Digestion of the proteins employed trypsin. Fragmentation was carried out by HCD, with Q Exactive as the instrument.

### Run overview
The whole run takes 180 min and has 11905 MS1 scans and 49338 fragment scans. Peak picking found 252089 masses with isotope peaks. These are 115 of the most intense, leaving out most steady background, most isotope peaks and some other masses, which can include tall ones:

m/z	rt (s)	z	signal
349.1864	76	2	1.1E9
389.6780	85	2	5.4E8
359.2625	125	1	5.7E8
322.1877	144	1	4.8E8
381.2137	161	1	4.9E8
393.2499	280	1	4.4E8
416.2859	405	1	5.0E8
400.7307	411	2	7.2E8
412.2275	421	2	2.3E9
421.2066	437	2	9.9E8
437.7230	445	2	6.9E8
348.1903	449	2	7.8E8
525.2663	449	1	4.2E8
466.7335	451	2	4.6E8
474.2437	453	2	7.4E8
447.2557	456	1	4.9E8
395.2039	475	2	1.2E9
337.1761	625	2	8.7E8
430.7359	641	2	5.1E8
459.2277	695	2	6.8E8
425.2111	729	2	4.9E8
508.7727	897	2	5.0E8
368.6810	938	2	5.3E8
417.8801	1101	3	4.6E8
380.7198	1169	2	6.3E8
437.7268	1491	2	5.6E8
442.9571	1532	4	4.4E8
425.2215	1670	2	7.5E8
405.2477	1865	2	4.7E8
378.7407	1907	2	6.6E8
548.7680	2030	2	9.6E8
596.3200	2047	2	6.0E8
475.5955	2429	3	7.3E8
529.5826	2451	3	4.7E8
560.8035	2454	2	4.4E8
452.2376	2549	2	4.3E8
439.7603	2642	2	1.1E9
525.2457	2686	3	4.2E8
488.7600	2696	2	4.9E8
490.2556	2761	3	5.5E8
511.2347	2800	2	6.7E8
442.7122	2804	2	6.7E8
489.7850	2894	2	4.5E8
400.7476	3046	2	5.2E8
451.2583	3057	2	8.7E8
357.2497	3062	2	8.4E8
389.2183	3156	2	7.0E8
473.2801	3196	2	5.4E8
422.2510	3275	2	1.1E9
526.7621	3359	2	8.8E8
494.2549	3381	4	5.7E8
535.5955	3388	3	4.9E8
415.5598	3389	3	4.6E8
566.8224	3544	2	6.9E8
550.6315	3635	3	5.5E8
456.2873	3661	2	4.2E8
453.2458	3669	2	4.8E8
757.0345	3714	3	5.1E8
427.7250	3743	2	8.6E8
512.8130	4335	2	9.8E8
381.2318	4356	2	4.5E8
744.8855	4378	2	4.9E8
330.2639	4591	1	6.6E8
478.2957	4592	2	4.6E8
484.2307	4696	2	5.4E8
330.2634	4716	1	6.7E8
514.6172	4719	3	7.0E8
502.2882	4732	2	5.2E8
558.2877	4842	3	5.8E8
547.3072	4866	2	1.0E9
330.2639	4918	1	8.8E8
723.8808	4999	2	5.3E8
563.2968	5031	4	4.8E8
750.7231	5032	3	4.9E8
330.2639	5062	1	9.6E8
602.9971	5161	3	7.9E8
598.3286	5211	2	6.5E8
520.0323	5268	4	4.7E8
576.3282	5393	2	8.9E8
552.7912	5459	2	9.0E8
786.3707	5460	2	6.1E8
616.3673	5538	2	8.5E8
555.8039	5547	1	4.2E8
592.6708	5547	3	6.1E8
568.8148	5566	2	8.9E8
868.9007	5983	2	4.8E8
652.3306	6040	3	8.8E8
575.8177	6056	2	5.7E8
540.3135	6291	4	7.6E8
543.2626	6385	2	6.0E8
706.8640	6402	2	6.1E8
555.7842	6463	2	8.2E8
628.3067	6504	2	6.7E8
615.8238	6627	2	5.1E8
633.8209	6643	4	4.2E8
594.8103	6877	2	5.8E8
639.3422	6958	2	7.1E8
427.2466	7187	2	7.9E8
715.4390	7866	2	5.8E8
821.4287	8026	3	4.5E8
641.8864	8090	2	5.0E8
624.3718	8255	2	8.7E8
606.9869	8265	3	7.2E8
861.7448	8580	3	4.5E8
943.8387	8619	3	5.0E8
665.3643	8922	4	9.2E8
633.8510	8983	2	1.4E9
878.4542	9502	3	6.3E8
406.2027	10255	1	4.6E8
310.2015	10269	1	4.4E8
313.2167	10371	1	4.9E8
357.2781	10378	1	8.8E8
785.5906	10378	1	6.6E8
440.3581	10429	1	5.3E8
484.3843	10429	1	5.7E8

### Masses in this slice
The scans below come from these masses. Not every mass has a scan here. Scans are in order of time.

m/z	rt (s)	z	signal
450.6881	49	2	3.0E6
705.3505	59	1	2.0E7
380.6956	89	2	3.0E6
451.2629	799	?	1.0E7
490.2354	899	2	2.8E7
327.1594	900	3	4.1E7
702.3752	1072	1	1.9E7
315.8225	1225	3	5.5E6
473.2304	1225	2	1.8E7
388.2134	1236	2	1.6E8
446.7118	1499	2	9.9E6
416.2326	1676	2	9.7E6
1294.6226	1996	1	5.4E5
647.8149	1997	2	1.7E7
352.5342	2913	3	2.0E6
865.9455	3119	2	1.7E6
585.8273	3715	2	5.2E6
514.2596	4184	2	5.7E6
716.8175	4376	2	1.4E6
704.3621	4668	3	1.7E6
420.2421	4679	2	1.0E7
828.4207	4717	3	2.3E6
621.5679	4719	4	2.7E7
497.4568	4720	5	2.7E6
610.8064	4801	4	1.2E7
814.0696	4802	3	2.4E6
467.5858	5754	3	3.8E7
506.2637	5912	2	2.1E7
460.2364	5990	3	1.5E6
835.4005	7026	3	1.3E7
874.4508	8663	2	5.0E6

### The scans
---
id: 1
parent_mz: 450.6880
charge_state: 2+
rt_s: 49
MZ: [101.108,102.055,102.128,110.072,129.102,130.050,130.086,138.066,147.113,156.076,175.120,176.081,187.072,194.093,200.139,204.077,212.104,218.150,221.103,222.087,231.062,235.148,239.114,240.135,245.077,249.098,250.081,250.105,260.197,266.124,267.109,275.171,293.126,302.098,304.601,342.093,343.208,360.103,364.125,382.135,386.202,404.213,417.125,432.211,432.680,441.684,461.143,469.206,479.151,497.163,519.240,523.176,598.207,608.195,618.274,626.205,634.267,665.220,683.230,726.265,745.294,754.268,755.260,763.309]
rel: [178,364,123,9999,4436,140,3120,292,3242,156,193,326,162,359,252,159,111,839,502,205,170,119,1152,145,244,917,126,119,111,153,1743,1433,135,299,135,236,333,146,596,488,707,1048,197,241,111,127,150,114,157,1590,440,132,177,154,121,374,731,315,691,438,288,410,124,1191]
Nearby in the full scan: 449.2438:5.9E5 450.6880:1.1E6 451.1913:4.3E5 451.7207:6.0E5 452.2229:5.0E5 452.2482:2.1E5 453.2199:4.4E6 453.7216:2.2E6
Annotated peaks: [(147.113, "y1 +K"), (218.150, "y2 +A"), (275.171, "y3 +G"), (404.213, "y4 +E"), (519.240, "y5 +D"), (634.267, "y6 +D"), (763.309, "y7 +E"), (267.109, "b2 +HE"), (382.135, "b3 +D"), (497.163, "b4 +D"), (626.205, "b5 +E"), (683.230, "b6 +G"), (754.268, "b7 +A"), (129.102, "y1-H2O"), (130.086, "y1-NH3"), (200.139, "y2-H2O"), (386.202, "y4-H2O"), (745.294, "y7-H2O"), (249.098, "b2-H2O"), (364.125, "b3-H2O"), (479.151, "b4-H2O"), (608.195, "b5-H2O"), (304.601, "b5-H2O^2"), (665.220, "b6-H2O"), (239.114, "a2"), (598.207, "a5"), (726.265, "a7"), (441.684, "precursor-H2O^2"), (187.072, "EG internal"), (231.062, "DD internal"), (245.077, "ED internal"), (302.098, "DEG internal"), (342.093, "EDD-H2O internal"), (360.103, "EDD internal"), (417.125, "DDEG internal"), (101.108, "imm K"), (102.055, "imm E"), (110.072, "imm H")]
Shortlist:
  HEDDEGAK [0.99]

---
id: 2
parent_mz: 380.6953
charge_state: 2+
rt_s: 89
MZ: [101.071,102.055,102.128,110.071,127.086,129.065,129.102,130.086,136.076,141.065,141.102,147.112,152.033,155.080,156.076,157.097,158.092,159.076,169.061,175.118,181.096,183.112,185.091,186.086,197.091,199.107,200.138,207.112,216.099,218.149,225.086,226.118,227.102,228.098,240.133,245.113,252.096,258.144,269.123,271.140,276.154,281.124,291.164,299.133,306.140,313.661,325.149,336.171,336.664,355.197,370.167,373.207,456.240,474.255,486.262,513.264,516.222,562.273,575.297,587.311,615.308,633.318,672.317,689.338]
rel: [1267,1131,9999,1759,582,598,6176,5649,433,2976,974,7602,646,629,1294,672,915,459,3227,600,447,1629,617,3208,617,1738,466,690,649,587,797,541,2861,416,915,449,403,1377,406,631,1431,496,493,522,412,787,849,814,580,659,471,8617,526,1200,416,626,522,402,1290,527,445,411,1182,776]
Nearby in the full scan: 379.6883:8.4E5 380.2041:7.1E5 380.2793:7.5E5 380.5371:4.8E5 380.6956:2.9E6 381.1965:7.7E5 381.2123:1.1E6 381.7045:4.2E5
Annotated peaks: [(147.112, "y1 +K"), (276.154, "y2 +E"), (373.207, "y3 +P"), (474.255, "y4 +T"), (575.297, "y5 +T"), (689.338, "y6 +N"), (186.086, "b2 +AN"), (129.102, "y1-H2O"), (130.086, "y1-NH3"), (258.144, "y2-H2O"), (355.197, "y3-H2O"), (456.240, "y4-H2O"), (672.317, "y6-NH3"), (336.171, "y6-H2O^2"), (336.664, "y6-NH3^2"), (169.061, "b2-NH3"), (269.123, "b3-H2O"), (370.167, "b4-H2O"), (158.092, "a2"), (181.096, "TP-H2O internal"), (199.107, "TP internal"), (216.099, "NT internal"), (227.102, "PE internal"), (102.055, "imm E")]
Shortlist:
  ANTTPEK [0.98]

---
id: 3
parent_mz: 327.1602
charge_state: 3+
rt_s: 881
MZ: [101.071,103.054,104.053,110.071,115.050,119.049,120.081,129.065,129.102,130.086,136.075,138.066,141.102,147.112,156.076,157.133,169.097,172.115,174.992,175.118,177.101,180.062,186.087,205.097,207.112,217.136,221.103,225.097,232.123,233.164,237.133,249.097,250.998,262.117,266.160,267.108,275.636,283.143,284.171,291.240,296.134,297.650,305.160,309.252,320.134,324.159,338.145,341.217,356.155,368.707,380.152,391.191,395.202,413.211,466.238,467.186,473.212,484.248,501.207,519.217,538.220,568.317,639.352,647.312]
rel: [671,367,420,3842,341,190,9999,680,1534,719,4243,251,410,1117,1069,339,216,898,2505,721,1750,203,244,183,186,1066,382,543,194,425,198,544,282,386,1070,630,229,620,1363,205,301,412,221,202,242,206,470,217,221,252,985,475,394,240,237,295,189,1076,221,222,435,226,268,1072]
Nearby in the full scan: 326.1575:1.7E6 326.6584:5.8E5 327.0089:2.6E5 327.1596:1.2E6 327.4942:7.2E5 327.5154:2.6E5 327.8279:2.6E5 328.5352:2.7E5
Annotated peaks: [(147.112, "y1 +K"), (284.171, "y2 +H"), (413.211, "y3 +E"), (207.112, "y3^2"), (484.248, "y4 +A"), (647.312, "y5 +Y"), (324.159, "y5^2"), (129.065, "b2 +AG"), (186.087, "b3 +G"), (129.102, "y1-H2O"), (130.086, "y1-NH3"), (266.160, "y2-H2O"), (395.202, "y3-H2O"), (466.238, "y4-H2O"), (101.071, "a2"), (115.050, "GG internal"), (177.101, "GF-CO internal"), (205.097, "GF internal"), (249.097, "EH-H2O internal"), (262.117, "GGF internal"), (267.108, "EH internal"), (320.134, "AEH-H2O internal"), (338.145, "AEH internal"), (501.207, "YAEH internal"), (110.071, "imm H"), (120.081, "imm F"), (136.075, "imm Y")]
Shortlist:
  AGGFYAEHK [0.99]

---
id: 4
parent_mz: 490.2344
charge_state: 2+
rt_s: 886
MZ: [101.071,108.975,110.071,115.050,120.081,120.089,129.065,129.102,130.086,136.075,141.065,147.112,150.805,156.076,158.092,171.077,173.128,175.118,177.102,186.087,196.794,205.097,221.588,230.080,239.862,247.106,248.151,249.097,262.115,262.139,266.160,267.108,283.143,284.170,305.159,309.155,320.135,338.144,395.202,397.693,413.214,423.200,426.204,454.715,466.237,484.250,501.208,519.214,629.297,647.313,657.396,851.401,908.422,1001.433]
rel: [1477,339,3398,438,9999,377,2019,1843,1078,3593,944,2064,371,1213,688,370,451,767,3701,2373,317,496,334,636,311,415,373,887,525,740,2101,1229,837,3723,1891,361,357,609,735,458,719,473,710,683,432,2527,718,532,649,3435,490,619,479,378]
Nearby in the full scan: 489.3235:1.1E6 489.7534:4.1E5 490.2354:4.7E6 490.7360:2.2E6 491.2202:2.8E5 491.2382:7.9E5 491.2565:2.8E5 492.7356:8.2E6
The same neutral mass as scan 3, at another charge and at about the same time. Recurring here: scan 3's b2, b3, y1, y2, y3, y4 and y5.
Annotated peaks: [(147.112, "y1 +K"), (284.170, "y2 +H"), (413.214, "y3 +E"), (484.250, "y4 +A"), (647.313, "y5 +Y"), (397.693, "y6^2 +F"), (851.401, "y7 +G"), (426.204, "y7^2"), (908.422, "y8 +G"), (454.715, "y8^2"), (129.065, "b2 +AG"), (186.087, "b3 +G"), (129.102, "y1-H2O"), (130.086, "y1-NH3"), (266.160, "y2-H2O"), (395.202, "y3-H2O"), (466.237, "y4-H2O"), (629.297, "y5-H2O"), (101.071, "a2"), (158.092, "a3"), (115.050, "GG internal"), (177.102, "GF-CO internal"), (205.097, "GF internal"), (249.097, "EH-H2O internal"), (267.108, "EH internal"), (320.135, "AEH-H2O internal"), (338.144, "AEH internal"), (501.208, "YAEH internal"), (110.071, "imm H"), (120.081, "imm F"), (136.075, "imm Y")]
Shortlist:
  AGGFYAEHK [0.99]

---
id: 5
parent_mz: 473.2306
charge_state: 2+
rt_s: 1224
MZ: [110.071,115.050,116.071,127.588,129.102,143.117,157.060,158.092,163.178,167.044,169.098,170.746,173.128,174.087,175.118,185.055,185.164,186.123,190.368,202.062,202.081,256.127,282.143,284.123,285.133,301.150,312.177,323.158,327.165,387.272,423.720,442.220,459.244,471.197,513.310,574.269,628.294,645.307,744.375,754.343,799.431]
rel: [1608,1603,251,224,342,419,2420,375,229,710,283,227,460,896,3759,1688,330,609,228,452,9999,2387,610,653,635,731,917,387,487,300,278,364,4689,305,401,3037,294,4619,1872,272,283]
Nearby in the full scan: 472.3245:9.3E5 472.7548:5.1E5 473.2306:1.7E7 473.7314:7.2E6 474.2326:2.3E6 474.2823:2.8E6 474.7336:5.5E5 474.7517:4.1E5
Annotated peaks: [(175.118, "y1 +R"), (312.177, "y2 +H"), (459.244, "y3 +F"), (574.269, "y4 +D"), (645.307, "y5 +A"), (323.158, "y5^2"), (744.375, "y6 +V"), (202.081, "b2 +SN"), (301.150, "b3 +V"), (158.092, "y1-NH3"), (442.220, "y3-NH3"), (185.055, "b2-NH3"), (284.123, "b3-NH3"), (174.087, "a2"), (285.133, "FH internal"), (471.197, "ADFH internal"), (110.071, "imm H")]
Shortlist:
  SNVADFHR [0.99]

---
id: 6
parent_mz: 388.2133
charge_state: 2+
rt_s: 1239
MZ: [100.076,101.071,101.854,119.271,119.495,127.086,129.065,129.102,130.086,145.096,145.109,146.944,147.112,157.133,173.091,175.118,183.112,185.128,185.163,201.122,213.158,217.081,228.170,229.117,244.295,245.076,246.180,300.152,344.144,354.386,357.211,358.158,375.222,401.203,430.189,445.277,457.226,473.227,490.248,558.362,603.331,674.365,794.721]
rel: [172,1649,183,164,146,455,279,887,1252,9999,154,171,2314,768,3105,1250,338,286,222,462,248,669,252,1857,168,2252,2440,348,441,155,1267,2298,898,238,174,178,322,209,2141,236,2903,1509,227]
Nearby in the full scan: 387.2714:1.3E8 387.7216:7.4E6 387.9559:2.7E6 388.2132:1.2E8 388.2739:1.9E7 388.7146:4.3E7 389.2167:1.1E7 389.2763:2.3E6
Annotated peaks: [(147.112, "y1 +K"), (375.222, "y3 +DI"), (490.248, "y4 +D"), (603.331, "y5 +L"), (173.091, "b2 +AT"), (401.203, "b4 +LD"), (129.102, "y1-H2O"), (130.086, "y1-NH3"), (357.211, "y3-H2O"), (473.227, "y4-NH3"), (145.096, "a2"), (201.122, "LD-CO internal"), (229.117, "LD internal"), (344.144, "LDD internal"), (457.226, "LDDI internal")]
Shortlist:
  ATLDDIK [0.50]
  another sequence or form [0.50]

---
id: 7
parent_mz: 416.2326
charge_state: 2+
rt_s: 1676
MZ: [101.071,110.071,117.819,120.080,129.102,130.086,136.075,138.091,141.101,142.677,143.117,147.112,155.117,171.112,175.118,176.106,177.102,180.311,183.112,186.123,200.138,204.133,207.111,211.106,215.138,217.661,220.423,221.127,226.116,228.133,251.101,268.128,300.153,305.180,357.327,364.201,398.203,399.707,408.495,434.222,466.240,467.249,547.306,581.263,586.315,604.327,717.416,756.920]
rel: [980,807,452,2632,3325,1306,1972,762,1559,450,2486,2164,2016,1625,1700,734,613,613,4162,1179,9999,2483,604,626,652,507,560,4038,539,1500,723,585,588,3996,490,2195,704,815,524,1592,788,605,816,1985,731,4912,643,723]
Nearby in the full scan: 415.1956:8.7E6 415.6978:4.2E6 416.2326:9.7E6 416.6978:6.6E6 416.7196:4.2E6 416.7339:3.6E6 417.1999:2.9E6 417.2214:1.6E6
Annotated peaks: [(147.112, "y1 +K"), (204.133, "y2 +G"), (305.180, "y3 +T"), (434.222, "y4 +E"), (547.306, "y5 +I"), (604.327, "y6 +G"), (717.416, "y7 +L"), (228.133, "b2 +NL"), (129.102, "y1-H2O"), (130.086, "y1-NH3"), (186.123, "y2-H2O"), (586.315, "y6-H2O"), (211.106, "b2-NH3"), (268.128, "b3-NH3"), (200.138, "a2"), (143.117, "LG-CO internal"), (171.112, "LG internal"), (300.153, "GIE internal")]
Shortlist:
  NLGIETGK [0.99]

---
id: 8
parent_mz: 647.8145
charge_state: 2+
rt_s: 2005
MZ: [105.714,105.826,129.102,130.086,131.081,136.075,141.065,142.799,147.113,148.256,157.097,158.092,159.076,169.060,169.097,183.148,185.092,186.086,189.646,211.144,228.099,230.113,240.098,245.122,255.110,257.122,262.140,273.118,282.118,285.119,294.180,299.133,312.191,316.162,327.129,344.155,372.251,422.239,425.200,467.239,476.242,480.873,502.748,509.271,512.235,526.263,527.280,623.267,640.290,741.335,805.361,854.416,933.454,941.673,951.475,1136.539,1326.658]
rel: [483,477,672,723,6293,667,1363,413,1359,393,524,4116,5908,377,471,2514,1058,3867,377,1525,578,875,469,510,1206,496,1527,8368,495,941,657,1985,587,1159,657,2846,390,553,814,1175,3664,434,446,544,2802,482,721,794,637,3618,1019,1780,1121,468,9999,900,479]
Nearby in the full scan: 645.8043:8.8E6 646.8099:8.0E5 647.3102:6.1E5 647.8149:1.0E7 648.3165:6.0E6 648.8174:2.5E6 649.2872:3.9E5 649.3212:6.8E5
Annotated peaks: [(147.113, "y1 +K"), (262.140, "y2 +D"), (425.200, "y3 +Y"), (512.235, "y4 +S"), (640.290, "y5 +Q"), (741.335, "y6 +T"), (854.416, "y7 +L"), (951.475, "y8 +P"), (476.242, "y8^2"), (1136.539, "y10 +NA"), (159.076, "b2 +SA"), (273.118, "b3 +N"), (344.155, "b4 +A"), (129.102, "y1-H2O"), (130.086, "y1-NH3"), (623.267, "y5-NH3"), (933.454, "y8-H2O"), (467.239, "y8-H2O^2"), (502.748, "y9-H2O^2"), (141.065, "b2-H2O"), (255.110, "b3-H2O"), (327.129, "b4-NH3"), (131.081, "a2"), (245.122, "a3"), (316.162, "a4"), (158.092, "AN-CO internal"), (169.097, "AP internal"), (183.148, "PL-CO internal"), (186.086, "AN internal"), (211.144, "PL internal"), (230.113, "TQ internal"), (257.122, "ANA internal"), (294.180, "PLT-H2O internal"), (312.191, "PLT internal"), (527.280, "PLTQS internal"), (136.075, "imm Y")]
Shortlist:
  SANAPLTQSYDK [0.99]

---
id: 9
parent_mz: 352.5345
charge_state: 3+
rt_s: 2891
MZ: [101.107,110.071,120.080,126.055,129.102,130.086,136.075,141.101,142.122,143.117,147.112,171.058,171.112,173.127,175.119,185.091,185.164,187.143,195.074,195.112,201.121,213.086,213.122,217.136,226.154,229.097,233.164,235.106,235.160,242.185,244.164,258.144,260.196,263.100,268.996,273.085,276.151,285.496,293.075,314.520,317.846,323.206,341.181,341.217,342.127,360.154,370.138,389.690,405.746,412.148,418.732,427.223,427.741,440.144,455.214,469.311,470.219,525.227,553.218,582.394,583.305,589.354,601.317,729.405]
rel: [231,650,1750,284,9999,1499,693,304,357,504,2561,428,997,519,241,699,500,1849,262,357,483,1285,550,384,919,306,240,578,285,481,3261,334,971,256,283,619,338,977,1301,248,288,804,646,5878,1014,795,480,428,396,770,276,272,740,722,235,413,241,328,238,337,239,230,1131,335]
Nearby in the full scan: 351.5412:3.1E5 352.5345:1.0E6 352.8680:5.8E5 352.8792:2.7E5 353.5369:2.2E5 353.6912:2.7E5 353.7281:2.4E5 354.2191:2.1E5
Annotated peaks: [(147.112, "y1 +K"), (244.164, "y2 +P"), (341.217, "y3 +P"), (171.112, "y3^2"), (469.311, "y4 +K"), (235.160, "y4^2"), (582.394, "y5 +L"), (314.520, "y8^3 +PDF"), (129.102, "y1-H2O"), (130.086, "y1-NH3"), (226.154, "y2-H2O"), (323.206, "y3-H2O"), (195.074, "b2-NH3"), (360.154, "PDF internal"), (101.107, "imm K"), (120.080, "imm F")]
Shortlist:
  NPDFLKPPK [0.99]

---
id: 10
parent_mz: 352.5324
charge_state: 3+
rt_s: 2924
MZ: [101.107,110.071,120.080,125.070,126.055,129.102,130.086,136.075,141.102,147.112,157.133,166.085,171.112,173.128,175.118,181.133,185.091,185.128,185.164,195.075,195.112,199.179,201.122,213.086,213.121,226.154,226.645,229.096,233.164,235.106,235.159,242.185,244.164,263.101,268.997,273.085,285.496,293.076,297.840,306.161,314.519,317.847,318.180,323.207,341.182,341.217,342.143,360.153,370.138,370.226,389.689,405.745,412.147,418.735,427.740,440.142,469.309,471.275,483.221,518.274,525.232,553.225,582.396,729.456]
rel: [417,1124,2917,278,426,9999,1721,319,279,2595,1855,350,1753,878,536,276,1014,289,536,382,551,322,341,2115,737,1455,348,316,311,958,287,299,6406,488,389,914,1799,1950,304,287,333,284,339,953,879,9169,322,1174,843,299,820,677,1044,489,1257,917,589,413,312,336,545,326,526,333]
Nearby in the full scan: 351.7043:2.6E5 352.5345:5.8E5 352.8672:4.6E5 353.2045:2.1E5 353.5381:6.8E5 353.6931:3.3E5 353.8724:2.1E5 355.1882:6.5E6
The same precursor as scan 9. Recurring here: that scan's y1, y2, y3, y3^2, y4, y4^2, y5 and y8^3.
Annotated peaks: [(147.112, "y1 +K"), (244.164, "y2 +P"), (341.217, "y3 +P"), (171.112, "y3^2"), (469.309, "y4 +K"), (235.159, "y4^2"), (582.396, "y5 +L"), (729.456, "y6 +F"), (471.275, "y8^2 +PD"), (314.519, "y8^3"), (129.102, "y1-H2O"), (130.086, "y1-NH3"), (226.154, "y2-H2O"), (323.207, "y3-H2O"), (226.645, "y4-NH3^2"), (195.075, "b2-NH3"), (360.153, "PDF internal"), (101.107, "imm K"), (120.080, "imm F")]
Shortlist:
  NPDFLKPPK [0.99]

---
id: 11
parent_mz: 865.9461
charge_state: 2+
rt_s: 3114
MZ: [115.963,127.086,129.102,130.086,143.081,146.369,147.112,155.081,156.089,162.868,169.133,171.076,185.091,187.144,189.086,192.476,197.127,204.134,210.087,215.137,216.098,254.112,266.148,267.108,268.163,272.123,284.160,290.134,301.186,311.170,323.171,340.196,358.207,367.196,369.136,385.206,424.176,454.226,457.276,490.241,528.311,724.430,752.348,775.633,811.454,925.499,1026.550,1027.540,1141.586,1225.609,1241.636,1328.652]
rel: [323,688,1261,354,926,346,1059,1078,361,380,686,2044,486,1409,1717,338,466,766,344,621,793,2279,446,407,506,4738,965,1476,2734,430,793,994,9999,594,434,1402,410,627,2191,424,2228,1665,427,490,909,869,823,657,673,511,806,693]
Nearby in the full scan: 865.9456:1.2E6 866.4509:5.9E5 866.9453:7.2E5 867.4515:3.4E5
Annotated peaks: [(147.112, "y1 +K"), (204.134, "y2 +G"), (301.186, "y3 +P"), (358.207, "y4 +G"), (457.276, "y5 +V"), (528.311, "y6 +A"), (724.430, "y8 +PV"), (811.454, "y9 +S"), (925.499, "y10 +N"), (1026.550, "y11 +T"), (1241.636, "y13 +TN"), (1328.652, "y14 +S"), (189.086, "b2 +TS"), (290.134, "b3 +T"), (490.241, "b5 +LS"), (129.102, "y1-H2O"), (130.086, "y1-NH3"), (284.160, "y3-NH3"), (340.196, "y4-H2O"), (171.076, "b2-H2O"), (272.123, "b3-H2O"), (385.206, "b4-H2O"), (127.086, "GP-CO internal"), (155.081, "GP internal"), (169.133, "PV-CO internal"), (185.091, "SP internal"), (187.144, "TL-CO internal"), (197.127, "PV internal"), (215.137, "TL internal"), (216.098, "TN internal"), (268.163, "PVA internal"), (311.170, "VGPG internal")]
Shortlist:
  TSTLSTNTNSPVAVGPGK [0.99]

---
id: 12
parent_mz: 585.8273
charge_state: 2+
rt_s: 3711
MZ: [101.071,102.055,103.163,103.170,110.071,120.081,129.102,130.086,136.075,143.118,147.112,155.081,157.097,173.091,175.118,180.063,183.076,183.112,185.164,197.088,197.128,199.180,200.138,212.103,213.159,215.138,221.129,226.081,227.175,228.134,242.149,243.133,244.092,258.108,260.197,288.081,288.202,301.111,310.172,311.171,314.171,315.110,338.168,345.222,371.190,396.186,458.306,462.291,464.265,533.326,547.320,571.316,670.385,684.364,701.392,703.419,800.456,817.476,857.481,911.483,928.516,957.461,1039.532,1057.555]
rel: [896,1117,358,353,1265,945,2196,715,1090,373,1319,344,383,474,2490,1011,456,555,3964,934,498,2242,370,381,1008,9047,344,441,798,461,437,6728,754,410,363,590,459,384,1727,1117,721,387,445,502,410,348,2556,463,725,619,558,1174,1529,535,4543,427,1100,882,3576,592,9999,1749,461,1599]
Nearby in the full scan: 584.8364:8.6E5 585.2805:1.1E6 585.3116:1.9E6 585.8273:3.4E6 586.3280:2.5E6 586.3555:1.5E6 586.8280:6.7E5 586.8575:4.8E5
Annotated peaks: [(175.118, "y1 +R"), (288.202, "y2 +I"), (458.306, "y4 +GL"), (701.392, "y6 +NE"), (800.456, "y7 +V"), (857.481, "y8 +G"), (928.516, "y9 +A"), (1057.555, "y10 +E"), (243.133, "b2 +IE"), (314.171, "b3 +A"), (371.190, "b4 +G"), (684.364, "y6-NH3"), (911.483, "y9-NH3"), (215.138, "a2"), (129.102, "GV-CO internal"), (157.097, "GV internal"), (199.180, "LI-CO internal"), (226.081, "NE-H2O internal"), (227.175, "LI internal"), (228.134, "AGV internal"), (244.092, "NE internal"), (258.108, "EAG internal"), (301.111, "NEG internal"), (102.055, "imm E")]
Shortlist:
  IEAGVNEGLIR [0.99]

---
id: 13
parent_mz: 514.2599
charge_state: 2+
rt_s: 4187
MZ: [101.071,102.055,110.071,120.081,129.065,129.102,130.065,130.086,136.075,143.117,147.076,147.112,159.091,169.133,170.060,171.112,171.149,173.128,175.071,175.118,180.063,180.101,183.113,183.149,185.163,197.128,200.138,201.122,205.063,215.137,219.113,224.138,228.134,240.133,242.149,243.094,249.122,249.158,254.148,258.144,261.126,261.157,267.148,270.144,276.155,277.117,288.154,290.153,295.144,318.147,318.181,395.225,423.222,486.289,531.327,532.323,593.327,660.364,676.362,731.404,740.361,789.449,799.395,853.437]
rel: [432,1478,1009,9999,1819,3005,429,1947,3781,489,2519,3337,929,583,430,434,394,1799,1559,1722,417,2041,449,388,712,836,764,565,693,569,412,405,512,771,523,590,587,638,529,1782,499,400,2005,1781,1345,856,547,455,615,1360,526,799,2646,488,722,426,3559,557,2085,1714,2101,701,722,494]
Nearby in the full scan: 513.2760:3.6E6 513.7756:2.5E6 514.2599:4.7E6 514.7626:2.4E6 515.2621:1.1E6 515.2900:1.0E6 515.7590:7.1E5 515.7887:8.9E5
Annotated peaks: [(147.112, "y1 +K"), (276.155, "y2 +E"), (423.222, "y3 +F"), (593.327, "y5 +GI"), (740.361, "y6 +M[+15.9949]"), (853.437, "y7 +L"), (175.071, "b2 +SS"), (288.154, "b3 +L"), (129.102, "y1-H2O"), (130.086, "y1-NH3"), (258.144, "y2-H2O"), (676.362, "y6-CH4SO"), (789.449, "y7-CH4SO"), (270.144, "b3-H2O"), (147.076, "a2"), (143.117, "GI-CO internal"), (171.112, "GI internal"), (173.128, "SL-CO internal"), (183.113, "SL-H2O internal"), (201.122, "SL internal"), (205.063, "M[+15.9949]G internal"), (249.122, "FE-CO internal"), (261.126, "LM[+15.9949] internal"), (261.157, "IF internal"), (277.117, "FE internal"), (318.147, "LM[+15.9949]G internal"), (318.181, "GIF internal"), (102.055, "imm E"), (120.081, "imm F")]
Shortlist:
  SSLM[+15.9949]GIFEK [0.99]

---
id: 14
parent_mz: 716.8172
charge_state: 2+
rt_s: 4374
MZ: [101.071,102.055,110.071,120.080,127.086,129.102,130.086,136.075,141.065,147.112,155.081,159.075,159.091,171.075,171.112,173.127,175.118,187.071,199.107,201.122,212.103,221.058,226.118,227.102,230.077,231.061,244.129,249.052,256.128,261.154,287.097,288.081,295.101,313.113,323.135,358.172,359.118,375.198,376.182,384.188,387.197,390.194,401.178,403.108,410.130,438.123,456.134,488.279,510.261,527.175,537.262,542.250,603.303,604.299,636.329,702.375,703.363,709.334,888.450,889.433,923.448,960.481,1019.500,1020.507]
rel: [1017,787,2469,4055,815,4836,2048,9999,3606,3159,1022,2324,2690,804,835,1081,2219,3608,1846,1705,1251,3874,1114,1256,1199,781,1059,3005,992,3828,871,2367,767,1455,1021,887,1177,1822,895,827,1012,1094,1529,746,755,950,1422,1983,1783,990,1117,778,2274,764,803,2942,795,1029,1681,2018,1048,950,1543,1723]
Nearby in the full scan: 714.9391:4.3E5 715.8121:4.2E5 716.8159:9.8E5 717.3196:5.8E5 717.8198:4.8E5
Annotated peaks: [(147.112, "y1 +K"), (261.154, "y2 +N"), (375.198, "y3 +N"), (488.279, "y4 +I"), (603.303, "y5 +D"), (702.375, "y6 +V"), (888.450, "y7 +W"), (187.071, "b2 +AD"), (359.118, "b4 +N[+0.9840]G"), (129.102, "y1-H2O"), (130.086, "y1-NH3"), (244.129, "y2-NH3"), (358.172, "y3-NH3"), (456.134, "b5-H2O"), (527.175, "b6-H2O"), (159.075, "a2"), (288.081, "DN[+0.9840]G internal"), (401.178, "WVD internal"), (403.108, "DN[+0.9840]GD internal"), (159.091, "imm W")]
Shortlist:
  ADN[+0.9840]GDAWVDINNK [0.98]

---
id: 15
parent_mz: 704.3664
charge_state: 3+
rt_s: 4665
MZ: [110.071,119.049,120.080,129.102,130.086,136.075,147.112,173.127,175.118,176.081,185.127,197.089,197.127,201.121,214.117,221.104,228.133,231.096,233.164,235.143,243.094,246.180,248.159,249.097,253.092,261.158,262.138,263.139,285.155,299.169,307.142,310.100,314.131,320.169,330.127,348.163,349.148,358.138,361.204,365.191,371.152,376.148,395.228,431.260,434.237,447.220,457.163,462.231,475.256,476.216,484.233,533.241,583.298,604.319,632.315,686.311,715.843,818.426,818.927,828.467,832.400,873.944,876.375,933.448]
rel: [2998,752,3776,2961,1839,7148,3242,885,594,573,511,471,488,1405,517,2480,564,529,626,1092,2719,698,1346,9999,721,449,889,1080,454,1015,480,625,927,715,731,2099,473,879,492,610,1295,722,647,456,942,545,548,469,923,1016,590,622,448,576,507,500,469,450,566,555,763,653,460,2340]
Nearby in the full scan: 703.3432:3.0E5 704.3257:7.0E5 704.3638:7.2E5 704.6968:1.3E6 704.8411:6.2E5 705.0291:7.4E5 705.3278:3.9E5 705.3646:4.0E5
Annotated peaks: [(147.112, "y1 +K"), (246.180, "y2 +V"), (431.260, "y4 +NA"), (828.467, "y7 +HFI"), (818.426, "y15^2"), (249.097, "b2 +[-17.0265]-QH"), (348.163, "b3 +V"), (476.216, "b4 +Q"), (533.241, "b5 +G"), (632.315, "b6 +V"), (933.448, "b17^2"), (129.102, "y1-H2O"), (130.086, "y1-NH3"), (873.944, "y16-NH3^2"), (832.400, "b15-NH3^2"), (221.104, "a2"), (320.169, "a3"), (604.319, "a6"), (228.133, "VQ internal"), (233.164, "FI-CO internal"), (261.158, "FI internal"), (285.155, "VQG internal"), (299.169, "INA internal"), (365.191, "HVQ internal"), (110.071, "imm H"), (120.080, "imm F"), (818.927, "y15^2 isotope")]
Shortlist:
  [-17.0265]-QHVQGVLDNTHAHFINAVK [0.99]

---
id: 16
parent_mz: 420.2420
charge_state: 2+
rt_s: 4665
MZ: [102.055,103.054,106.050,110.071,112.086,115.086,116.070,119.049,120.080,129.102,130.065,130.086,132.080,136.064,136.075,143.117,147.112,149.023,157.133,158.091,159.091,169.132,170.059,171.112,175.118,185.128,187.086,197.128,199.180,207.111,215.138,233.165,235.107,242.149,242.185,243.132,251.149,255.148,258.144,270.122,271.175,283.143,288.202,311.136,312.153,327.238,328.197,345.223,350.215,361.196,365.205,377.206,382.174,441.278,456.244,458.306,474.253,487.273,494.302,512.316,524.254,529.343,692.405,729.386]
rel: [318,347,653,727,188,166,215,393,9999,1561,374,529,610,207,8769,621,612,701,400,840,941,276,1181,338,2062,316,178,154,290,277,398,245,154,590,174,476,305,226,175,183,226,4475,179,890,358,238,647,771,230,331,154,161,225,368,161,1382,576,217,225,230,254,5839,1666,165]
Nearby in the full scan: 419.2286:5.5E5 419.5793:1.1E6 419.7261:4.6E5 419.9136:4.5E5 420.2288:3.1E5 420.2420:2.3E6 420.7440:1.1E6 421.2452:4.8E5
Annotated peaks: [(175.118, "y1 +R"), (288.202, "y2 +L"), (345.223, "y3 +G"), (458.306, "y4 +L"), (529.343, "y5 +A"), (692.405, "y6 +Y"), (311.136, "b2 +FY"), (382.174, "b3 +A"), (158.091, "y1-NH3"), (271.175, "y2-NH3"), (328.197, "y3-NH3"), (441.278, "y4-NH3"), (512.316, "y5-NH3"), (283.143, "a2"), (143.117, "LG-CO internal"), (157.133, "AL-CO internal"), (171.112, "LG internal"), (185.128, "AL internal"), (207.111, "YA-CO internal"), (235.107, "YA internal"), (242.149, "ALG internal"), (112.086, "imm R-NH3"), (120.080, "imm F"), (136.075, "imm Y")]
Shortlist:
  FYALGLR [0.99]

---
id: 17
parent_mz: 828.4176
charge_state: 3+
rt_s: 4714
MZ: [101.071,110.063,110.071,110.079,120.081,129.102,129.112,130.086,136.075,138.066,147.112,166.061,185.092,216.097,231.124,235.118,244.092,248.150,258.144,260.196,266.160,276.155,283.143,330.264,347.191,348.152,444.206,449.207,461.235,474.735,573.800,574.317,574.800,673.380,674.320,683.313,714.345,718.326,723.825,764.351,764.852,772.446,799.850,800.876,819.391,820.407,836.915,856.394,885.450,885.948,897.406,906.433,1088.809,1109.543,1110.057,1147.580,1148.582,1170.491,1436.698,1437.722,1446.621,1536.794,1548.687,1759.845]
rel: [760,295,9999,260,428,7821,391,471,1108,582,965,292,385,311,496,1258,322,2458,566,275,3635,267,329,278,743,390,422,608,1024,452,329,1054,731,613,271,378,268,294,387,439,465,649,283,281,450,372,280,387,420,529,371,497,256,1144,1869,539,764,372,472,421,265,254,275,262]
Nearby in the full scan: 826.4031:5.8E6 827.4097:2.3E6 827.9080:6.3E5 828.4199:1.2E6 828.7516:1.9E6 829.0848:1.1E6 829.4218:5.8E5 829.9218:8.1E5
Annotated peaks: [(147.112, "y1 +K"), (276.155, "y2 +E"), (347.191, "y3 +A"), (461.235, "y4 +N"), (231.124, "y4^2"), (574.317, "y5 +I"), (673.380, "y6 +V"), (772.446, "y7 +V"), (1436.698, "y13"), (836.915, "y15^2 +HV"), (885.450, "y16^2 +P"), (1109.543, "y20^2"), (266.160, "b2 +HK"), (714.345, "b6"), (474.735, "b8^2 +PH"), (718.326, "b13^2"), (799.850, "b14^2 +Y"), (856.394, "b15^2 +I"), (129.102, "y1-H2O"), (130.086, "y1-NH3"), (258.144, "y2-H2O"), (444.206, "y4-NH3"), (573.800, "y10-NH3^2"), (248.150, "b2-H2O"), (897.406, "b16-NH3^2"), (185.092, "PS internal"), (235.118, "PH internal"), (348.152, "PSY internal"), (449.207, "PHVD internal"), (683.313, "PSYTPH internal"), (110.071, "imm H"), (136.075, "imm Y"), (885.948, "y16^2 isotope")]
Shortlist:
  HKPSYTPHVDTGDYIVVINAEK [0.99]

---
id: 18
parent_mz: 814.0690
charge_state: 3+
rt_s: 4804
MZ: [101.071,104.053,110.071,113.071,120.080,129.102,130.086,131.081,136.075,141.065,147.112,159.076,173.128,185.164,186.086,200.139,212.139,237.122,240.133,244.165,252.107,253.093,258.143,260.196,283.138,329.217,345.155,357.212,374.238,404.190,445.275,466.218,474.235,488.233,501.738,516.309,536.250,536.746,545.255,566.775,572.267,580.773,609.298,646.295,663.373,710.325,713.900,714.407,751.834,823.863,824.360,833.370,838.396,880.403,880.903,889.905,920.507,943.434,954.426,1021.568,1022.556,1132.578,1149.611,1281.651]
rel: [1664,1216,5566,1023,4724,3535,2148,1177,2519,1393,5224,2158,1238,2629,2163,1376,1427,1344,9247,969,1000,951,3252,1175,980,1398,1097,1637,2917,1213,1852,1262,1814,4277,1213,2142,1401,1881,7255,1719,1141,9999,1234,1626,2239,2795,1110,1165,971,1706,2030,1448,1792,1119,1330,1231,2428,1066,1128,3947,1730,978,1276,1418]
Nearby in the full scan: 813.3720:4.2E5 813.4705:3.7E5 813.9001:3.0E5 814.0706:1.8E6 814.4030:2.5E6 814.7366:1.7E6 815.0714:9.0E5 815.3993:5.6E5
Annotated peaks: [(147.112, "y1 +K"), (260.196, "y2 +I"), (374.238, "y3 +N"), (445.275, "y4 +A"), (516.309, "y5 +A"), (663.373, "y6 +F"), (920.507, "y9 +GSI"), (1021.568, "y10 +T"), (1149.611, "y11 +Q"), (159.076, "b2 +GT"), (258.143, "b3 +V"), (357.212, "b4 +V"), (609.298, "b6 +DH"), (838.396, "b9 +TGA"), (488.233, "b10^2 +H"), (545.255, "b11^2 +N"), (580.773, "b12^2 +A"), (646.295, "b13^2 +M"), (710.325, "b14^2 +Q"), (129.102, "y1-H2O"), (130.086, "y1-NH3"), (1132.578, "y11-NH3"), (141.065, "b2-H2O"), (240.133, "b3-H2O"), (536.250, "b11-H2O^2"), (536.746, "b11-NH3^2"), (572.267, "b12-NH3^2"), (751.834, "b15-H2O^2"), (823.863, "b17-H2O^2"), (824.360, "b17-NH3^2"), (880.403, "b18-H2O^2"), (880.903, "b18-NH3^2"), (954.426, "b19-NH3^2"), (131.081, "a2"), (329.217, "a4"), (186.086, "NA internal"), (252.107, "HN internal"), (253.093, "DH internal"), (404.190, "FAAN internal"), (101.071, "imm Q"), (104.053, "imm M"), (110.071, "imm H"), (120.080, "imm F")]
Shortlist:
  GTVVDHTGAHNAMQTGSIFAANIK [0.99]

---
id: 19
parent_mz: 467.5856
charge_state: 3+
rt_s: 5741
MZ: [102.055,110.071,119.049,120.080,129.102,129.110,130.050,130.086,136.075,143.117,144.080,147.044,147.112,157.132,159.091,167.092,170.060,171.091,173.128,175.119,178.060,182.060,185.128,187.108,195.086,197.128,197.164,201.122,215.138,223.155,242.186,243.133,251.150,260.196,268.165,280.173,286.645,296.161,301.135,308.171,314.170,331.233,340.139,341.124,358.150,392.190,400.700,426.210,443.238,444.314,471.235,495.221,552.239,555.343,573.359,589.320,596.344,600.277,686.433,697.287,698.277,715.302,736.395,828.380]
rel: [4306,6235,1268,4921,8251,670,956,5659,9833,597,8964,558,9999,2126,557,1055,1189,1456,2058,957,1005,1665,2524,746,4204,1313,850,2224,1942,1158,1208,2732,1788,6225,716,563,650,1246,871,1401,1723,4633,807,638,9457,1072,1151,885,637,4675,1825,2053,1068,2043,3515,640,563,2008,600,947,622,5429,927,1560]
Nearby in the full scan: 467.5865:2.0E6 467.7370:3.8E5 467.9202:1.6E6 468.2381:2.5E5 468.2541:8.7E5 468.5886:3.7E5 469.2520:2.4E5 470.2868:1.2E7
Annotated peaks: no assignments
Shortlist: unknown

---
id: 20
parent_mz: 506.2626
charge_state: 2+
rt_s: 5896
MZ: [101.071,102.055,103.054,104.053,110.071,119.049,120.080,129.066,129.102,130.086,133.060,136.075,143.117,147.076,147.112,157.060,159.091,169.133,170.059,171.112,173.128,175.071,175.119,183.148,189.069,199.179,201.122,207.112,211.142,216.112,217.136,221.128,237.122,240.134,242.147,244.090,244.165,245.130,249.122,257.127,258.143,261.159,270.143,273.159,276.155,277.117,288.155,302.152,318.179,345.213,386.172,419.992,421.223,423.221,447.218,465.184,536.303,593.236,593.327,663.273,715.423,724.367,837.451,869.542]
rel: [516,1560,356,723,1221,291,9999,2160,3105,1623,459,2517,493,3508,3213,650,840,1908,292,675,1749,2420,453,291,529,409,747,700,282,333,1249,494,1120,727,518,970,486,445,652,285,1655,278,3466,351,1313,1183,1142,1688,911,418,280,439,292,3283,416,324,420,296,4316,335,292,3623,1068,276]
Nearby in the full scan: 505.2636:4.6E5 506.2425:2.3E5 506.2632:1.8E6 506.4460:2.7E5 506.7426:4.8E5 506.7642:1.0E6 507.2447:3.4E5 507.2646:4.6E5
Relative to scan 13, the neutral mass is about 15.99 Da lighter. The peaks in common include that scan's b2, b3, y1, y2, y3 and y5. Shifted by that mass: scan 13's y6 to 724.367, y7 to 837.451.
Annotated peaks: [(147.112, "y1 +K"), (276.155, "y2 +E"), (423.221, "y3 +F"), (536.303, "y4 +I"), (593.327, "y5 +G"), (724.367, "y6 +M"), (837.451, "y7 +L"), (175.071, "b2 +SS"), (288.155, "b3 +L"), (129.102, "y1-H2O"), (130.086, "y1-NH3"), (258.143, "y2-H2O"), (157.060, "b2-H2O"), (270.143, "b3-H2O"), (147.076, "a2"), (143.117, "GI-CO internal"), (171.112, "GI internal"), (173.128, "SL-CO internal"), (189.069, "MG internal"), (201.122, "SL internal"), (217.136, "LM-CO internal"), (245.130, "LM internal"), (249.122, "FE-CO internal"), (261.159, "IF internal"), (277.117, "FE internal"), (302.152, "LMG internal"), (318.179, "GIF internal"), (102.055, "imm E"), (104.053, "imm M"), (120.080, "imm F")]
Shortlist:
  SSLMGIFEK [0.99]

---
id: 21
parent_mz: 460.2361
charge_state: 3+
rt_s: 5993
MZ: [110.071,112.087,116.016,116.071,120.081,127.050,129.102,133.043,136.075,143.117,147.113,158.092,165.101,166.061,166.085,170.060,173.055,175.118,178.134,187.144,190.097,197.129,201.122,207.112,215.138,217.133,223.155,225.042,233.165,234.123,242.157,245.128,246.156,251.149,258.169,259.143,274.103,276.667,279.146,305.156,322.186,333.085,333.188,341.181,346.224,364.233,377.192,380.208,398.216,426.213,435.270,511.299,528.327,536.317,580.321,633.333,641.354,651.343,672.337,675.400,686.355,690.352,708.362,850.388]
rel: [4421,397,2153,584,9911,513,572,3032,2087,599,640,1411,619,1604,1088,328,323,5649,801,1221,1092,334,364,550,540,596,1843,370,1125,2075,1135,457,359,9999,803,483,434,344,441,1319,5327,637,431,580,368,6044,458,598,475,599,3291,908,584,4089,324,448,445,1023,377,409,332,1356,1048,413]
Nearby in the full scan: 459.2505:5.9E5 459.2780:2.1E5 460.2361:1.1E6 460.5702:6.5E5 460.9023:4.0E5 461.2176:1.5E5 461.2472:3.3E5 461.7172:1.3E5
Annotated peaks: [(175.118, "y1 +R"), (322.186, "y2 +F"), (435.270, "y3 +L"), (536.317, "y4 +T"), (651.343, "y5 +D"), (708.362, "y6 +G"), (251.149, "b2 +LH"), (364.233, "b3 +I"), (511.299, "b4 +F"), (158.092, "y1-NH3"), (305.156, "y2-NH3"), (633.333, "y5-H2O"), (690.352, "y6-H2O"), (850.388, "y7-H2O"), (346.224, "b3-H2O"), (223.155, "a2"), (173.055, "GD internal"), (187.144, "TL-CO internal"), (197.129, "TL-H2O internal"), (215.138, "TL internal"), (274.103, "GDT internal"), (333.085, "C[+57.0215]GD internal"), (398.216, "HIF internal"), (110.071, "imm H"), (112.087, "imm R-NH3"), (120.081, "imm F"), (133.043, "imm C(cam)")]
Shortlist:
  LHIFC[+57.0215]GDTLFR [0.99]

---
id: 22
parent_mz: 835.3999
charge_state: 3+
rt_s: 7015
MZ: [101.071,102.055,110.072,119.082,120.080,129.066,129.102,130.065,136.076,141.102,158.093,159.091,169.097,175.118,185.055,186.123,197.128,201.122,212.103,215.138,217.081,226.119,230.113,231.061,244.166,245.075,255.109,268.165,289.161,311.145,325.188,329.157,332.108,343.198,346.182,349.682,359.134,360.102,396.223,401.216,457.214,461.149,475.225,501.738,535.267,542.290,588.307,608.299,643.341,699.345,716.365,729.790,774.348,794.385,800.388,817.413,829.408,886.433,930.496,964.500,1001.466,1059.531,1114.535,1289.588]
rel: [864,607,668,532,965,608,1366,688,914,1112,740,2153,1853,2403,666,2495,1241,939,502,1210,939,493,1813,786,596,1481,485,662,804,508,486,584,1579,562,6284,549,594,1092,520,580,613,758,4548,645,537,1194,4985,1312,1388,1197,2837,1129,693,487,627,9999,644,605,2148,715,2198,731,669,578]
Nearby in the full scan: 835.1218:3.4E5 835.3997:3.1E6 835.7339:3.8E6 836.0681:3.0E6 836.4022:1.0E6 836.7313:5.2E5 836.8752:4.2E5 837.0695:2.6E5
Annotated peaks: [(175.118, "y1 +R"), (289.161, "y2 +N"), (346.182, "y3 +G"), (475.225, "y4 +E"), (588.307, "y5 +L"), (716.365, "y6 +Q"), (817.413, "y7 +T"), (930.496, "y8 +I"), (1059.531, "y9 +E"), (1289.588, "y11 +DD"), (129.066, "b2 +GA"), (542.290, "b5 +VK[+57.0215]E"), (643.341, "b6 +T"), (829.408, "b7 +W"), (886.433, "b8 +G"), (1001.466, "b9 +D"), (1114.535, "b10 +L"), (608.299, "b11^2 +T"), (158.093, "y1-NH3"), (329.157, "y3-NH3"), (457.214, "y4-H2O"), (699.345, "y6-NH3"), (349.682, "y6-H2O^2"), (800.388, "y7-NH3"), (396.223, "b4-NH3"), (101.071, "a2"), (197.128, "LT-H2O internal"), (212.103, "TQ-H2O internal"), (215.138, "LT internal"), (217.081, "TD internal"), (230.113, "TQ internal"), (231.061, "DD internal"), (245.075, "DE internal"), (325.188, "ITQ-H2O internal"), (332.108, "TDD internal"), (343.198, "ITQ internal"), (359.134, "WGD internal"), (360.102, "DDE internal"), (461.149, "TDDE internal"), (102.055, "imm E"), (159.091, "imm W")]
Shortlist:
  GAVK[+57.0215]ETWGDLTDDEITQLEGNR [0.70]
  another sequence or form [0.30]

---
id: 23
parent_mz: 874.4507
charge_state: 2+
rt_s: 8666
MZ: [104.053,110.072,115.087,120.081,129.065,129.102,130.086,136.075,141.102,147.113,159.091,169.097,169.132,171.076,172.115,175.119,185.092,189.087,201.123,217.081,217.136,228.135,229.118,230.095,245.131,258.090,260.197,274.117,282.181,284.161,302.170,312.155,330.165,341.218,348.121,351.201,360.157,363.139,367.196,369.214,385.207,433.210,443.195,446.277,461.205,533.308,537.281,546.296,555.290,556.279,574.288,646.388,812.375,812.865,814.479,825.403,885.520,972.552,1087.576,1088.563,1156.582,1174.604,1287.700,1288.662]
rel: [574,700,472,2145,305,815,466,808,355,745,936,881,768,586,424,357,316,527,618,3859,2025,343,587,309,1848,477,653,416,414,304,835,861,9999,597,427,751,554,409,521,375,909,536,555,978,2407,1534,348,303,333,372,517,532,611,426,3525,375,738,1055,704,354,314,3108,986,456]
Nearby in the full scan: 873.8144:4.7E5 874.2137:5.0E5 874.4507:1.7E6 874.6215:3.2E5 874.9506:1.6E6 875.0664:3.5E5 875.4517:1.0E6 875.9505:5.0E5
Annotated peaks: [(147.113, "y1 +K"), (260.197, "y2 +L"), (446.277, "y3 +W"), (533.308, "y4 +S"), (646.388, "y5 +L"), (814.479, "y7 +PA"), (885.520, "y8 +A"), (972.552, "y9 +S"), (1087.576, "y10 +D"), (1174.604, "y11 +S"), (1287.700, "y12 +I"), (217.081, "b2 +TD"), (330.165, "b3 +L"), (461.205, "b4 +M"), (574.288, "b5 +I"), (129.102, "y1-H2O"), (130.086, "y1-NH3"), (1156.582, "y11-H2O"), (312.155, "b3-H2O"), (443.195, "b4-H2O"), (556.279, "b5-H2O"), (189.087, "a2"), (302.170, "a3"), (433.210, "a4"), (546.296, "a5"), (141.102, "AP-CO internal"), (169.097, "AP internal"), (201.123, "IS internal"), (217.136, "LM-CO internal"), (229.118, "DL internal"), (245.131, "LM internal"), (274.117, "SW internal"), (282.181, "PAL internal"), (360.157, "DLM internal"), (369.214, "PALS internal"), (555.290, "PALSW internal"), (104.053, "imm M"), (159.091, "imm W")]
Shortlist:
  TDLMISDSAPALSWLK [0.99]

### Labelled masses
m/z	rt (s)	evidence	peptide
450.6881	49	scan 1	HEDDEGAK
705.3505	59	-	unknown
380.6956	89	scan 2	ANTTPEK
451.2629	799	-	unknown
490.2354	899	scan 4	AGGFYAEHK
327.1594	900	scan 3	AGGFYAEHK
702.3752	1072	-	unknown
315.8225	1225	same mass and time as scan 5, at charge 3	SNVADFHR
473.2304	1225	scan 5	SNVADFHR
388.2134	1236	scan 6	ATLDDIK (only a guess)
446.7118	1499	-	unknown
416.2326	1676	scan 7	NLGIETGK
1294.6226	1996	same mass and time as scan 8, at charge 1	SANAPLTQSYDK
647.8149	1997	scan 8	SANAPLTQSYDK
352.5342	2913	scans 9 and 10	NPDFLKPPK
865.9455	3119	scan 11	TSTLSTNTNSPVAVGPGK
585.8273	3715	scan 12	IEAGVNEGLIR
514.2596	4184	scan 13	SSLM[+15.9949]GIFEK
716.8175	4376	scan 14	ADN[+0.9840]GDAWVDINNK
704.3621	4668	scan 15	[-17.0265]-QHVQGVLDNTHAHFINAVK
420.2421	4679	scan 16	FYALGLR
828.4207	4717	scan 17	HKPSYTPHVDTGDYIVVINAEK
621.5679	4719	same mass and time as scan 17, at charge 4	HKPSYTPHVDTGDYIVVINAEK
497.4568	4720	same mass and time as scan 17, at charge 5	HKPSYTPHVDTGDYIVVINAEK
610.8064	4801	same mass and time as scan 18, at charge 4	GTVVDHTGAHNAMQTGSIFAANIK
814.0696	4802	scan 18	GTVVDHTGAHNAMQTGSIFAANIK
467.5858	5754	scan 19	unknown
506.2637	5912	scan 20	SSLMGIFEK
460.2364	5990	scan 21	LHIFC[+57.0215]GDTLFR
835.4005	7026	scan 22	GAVK[+57.0215]ETWGDLTDDEITQLEGNR (uncertain)
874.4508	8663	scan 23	TDLMISDSAPALSWLK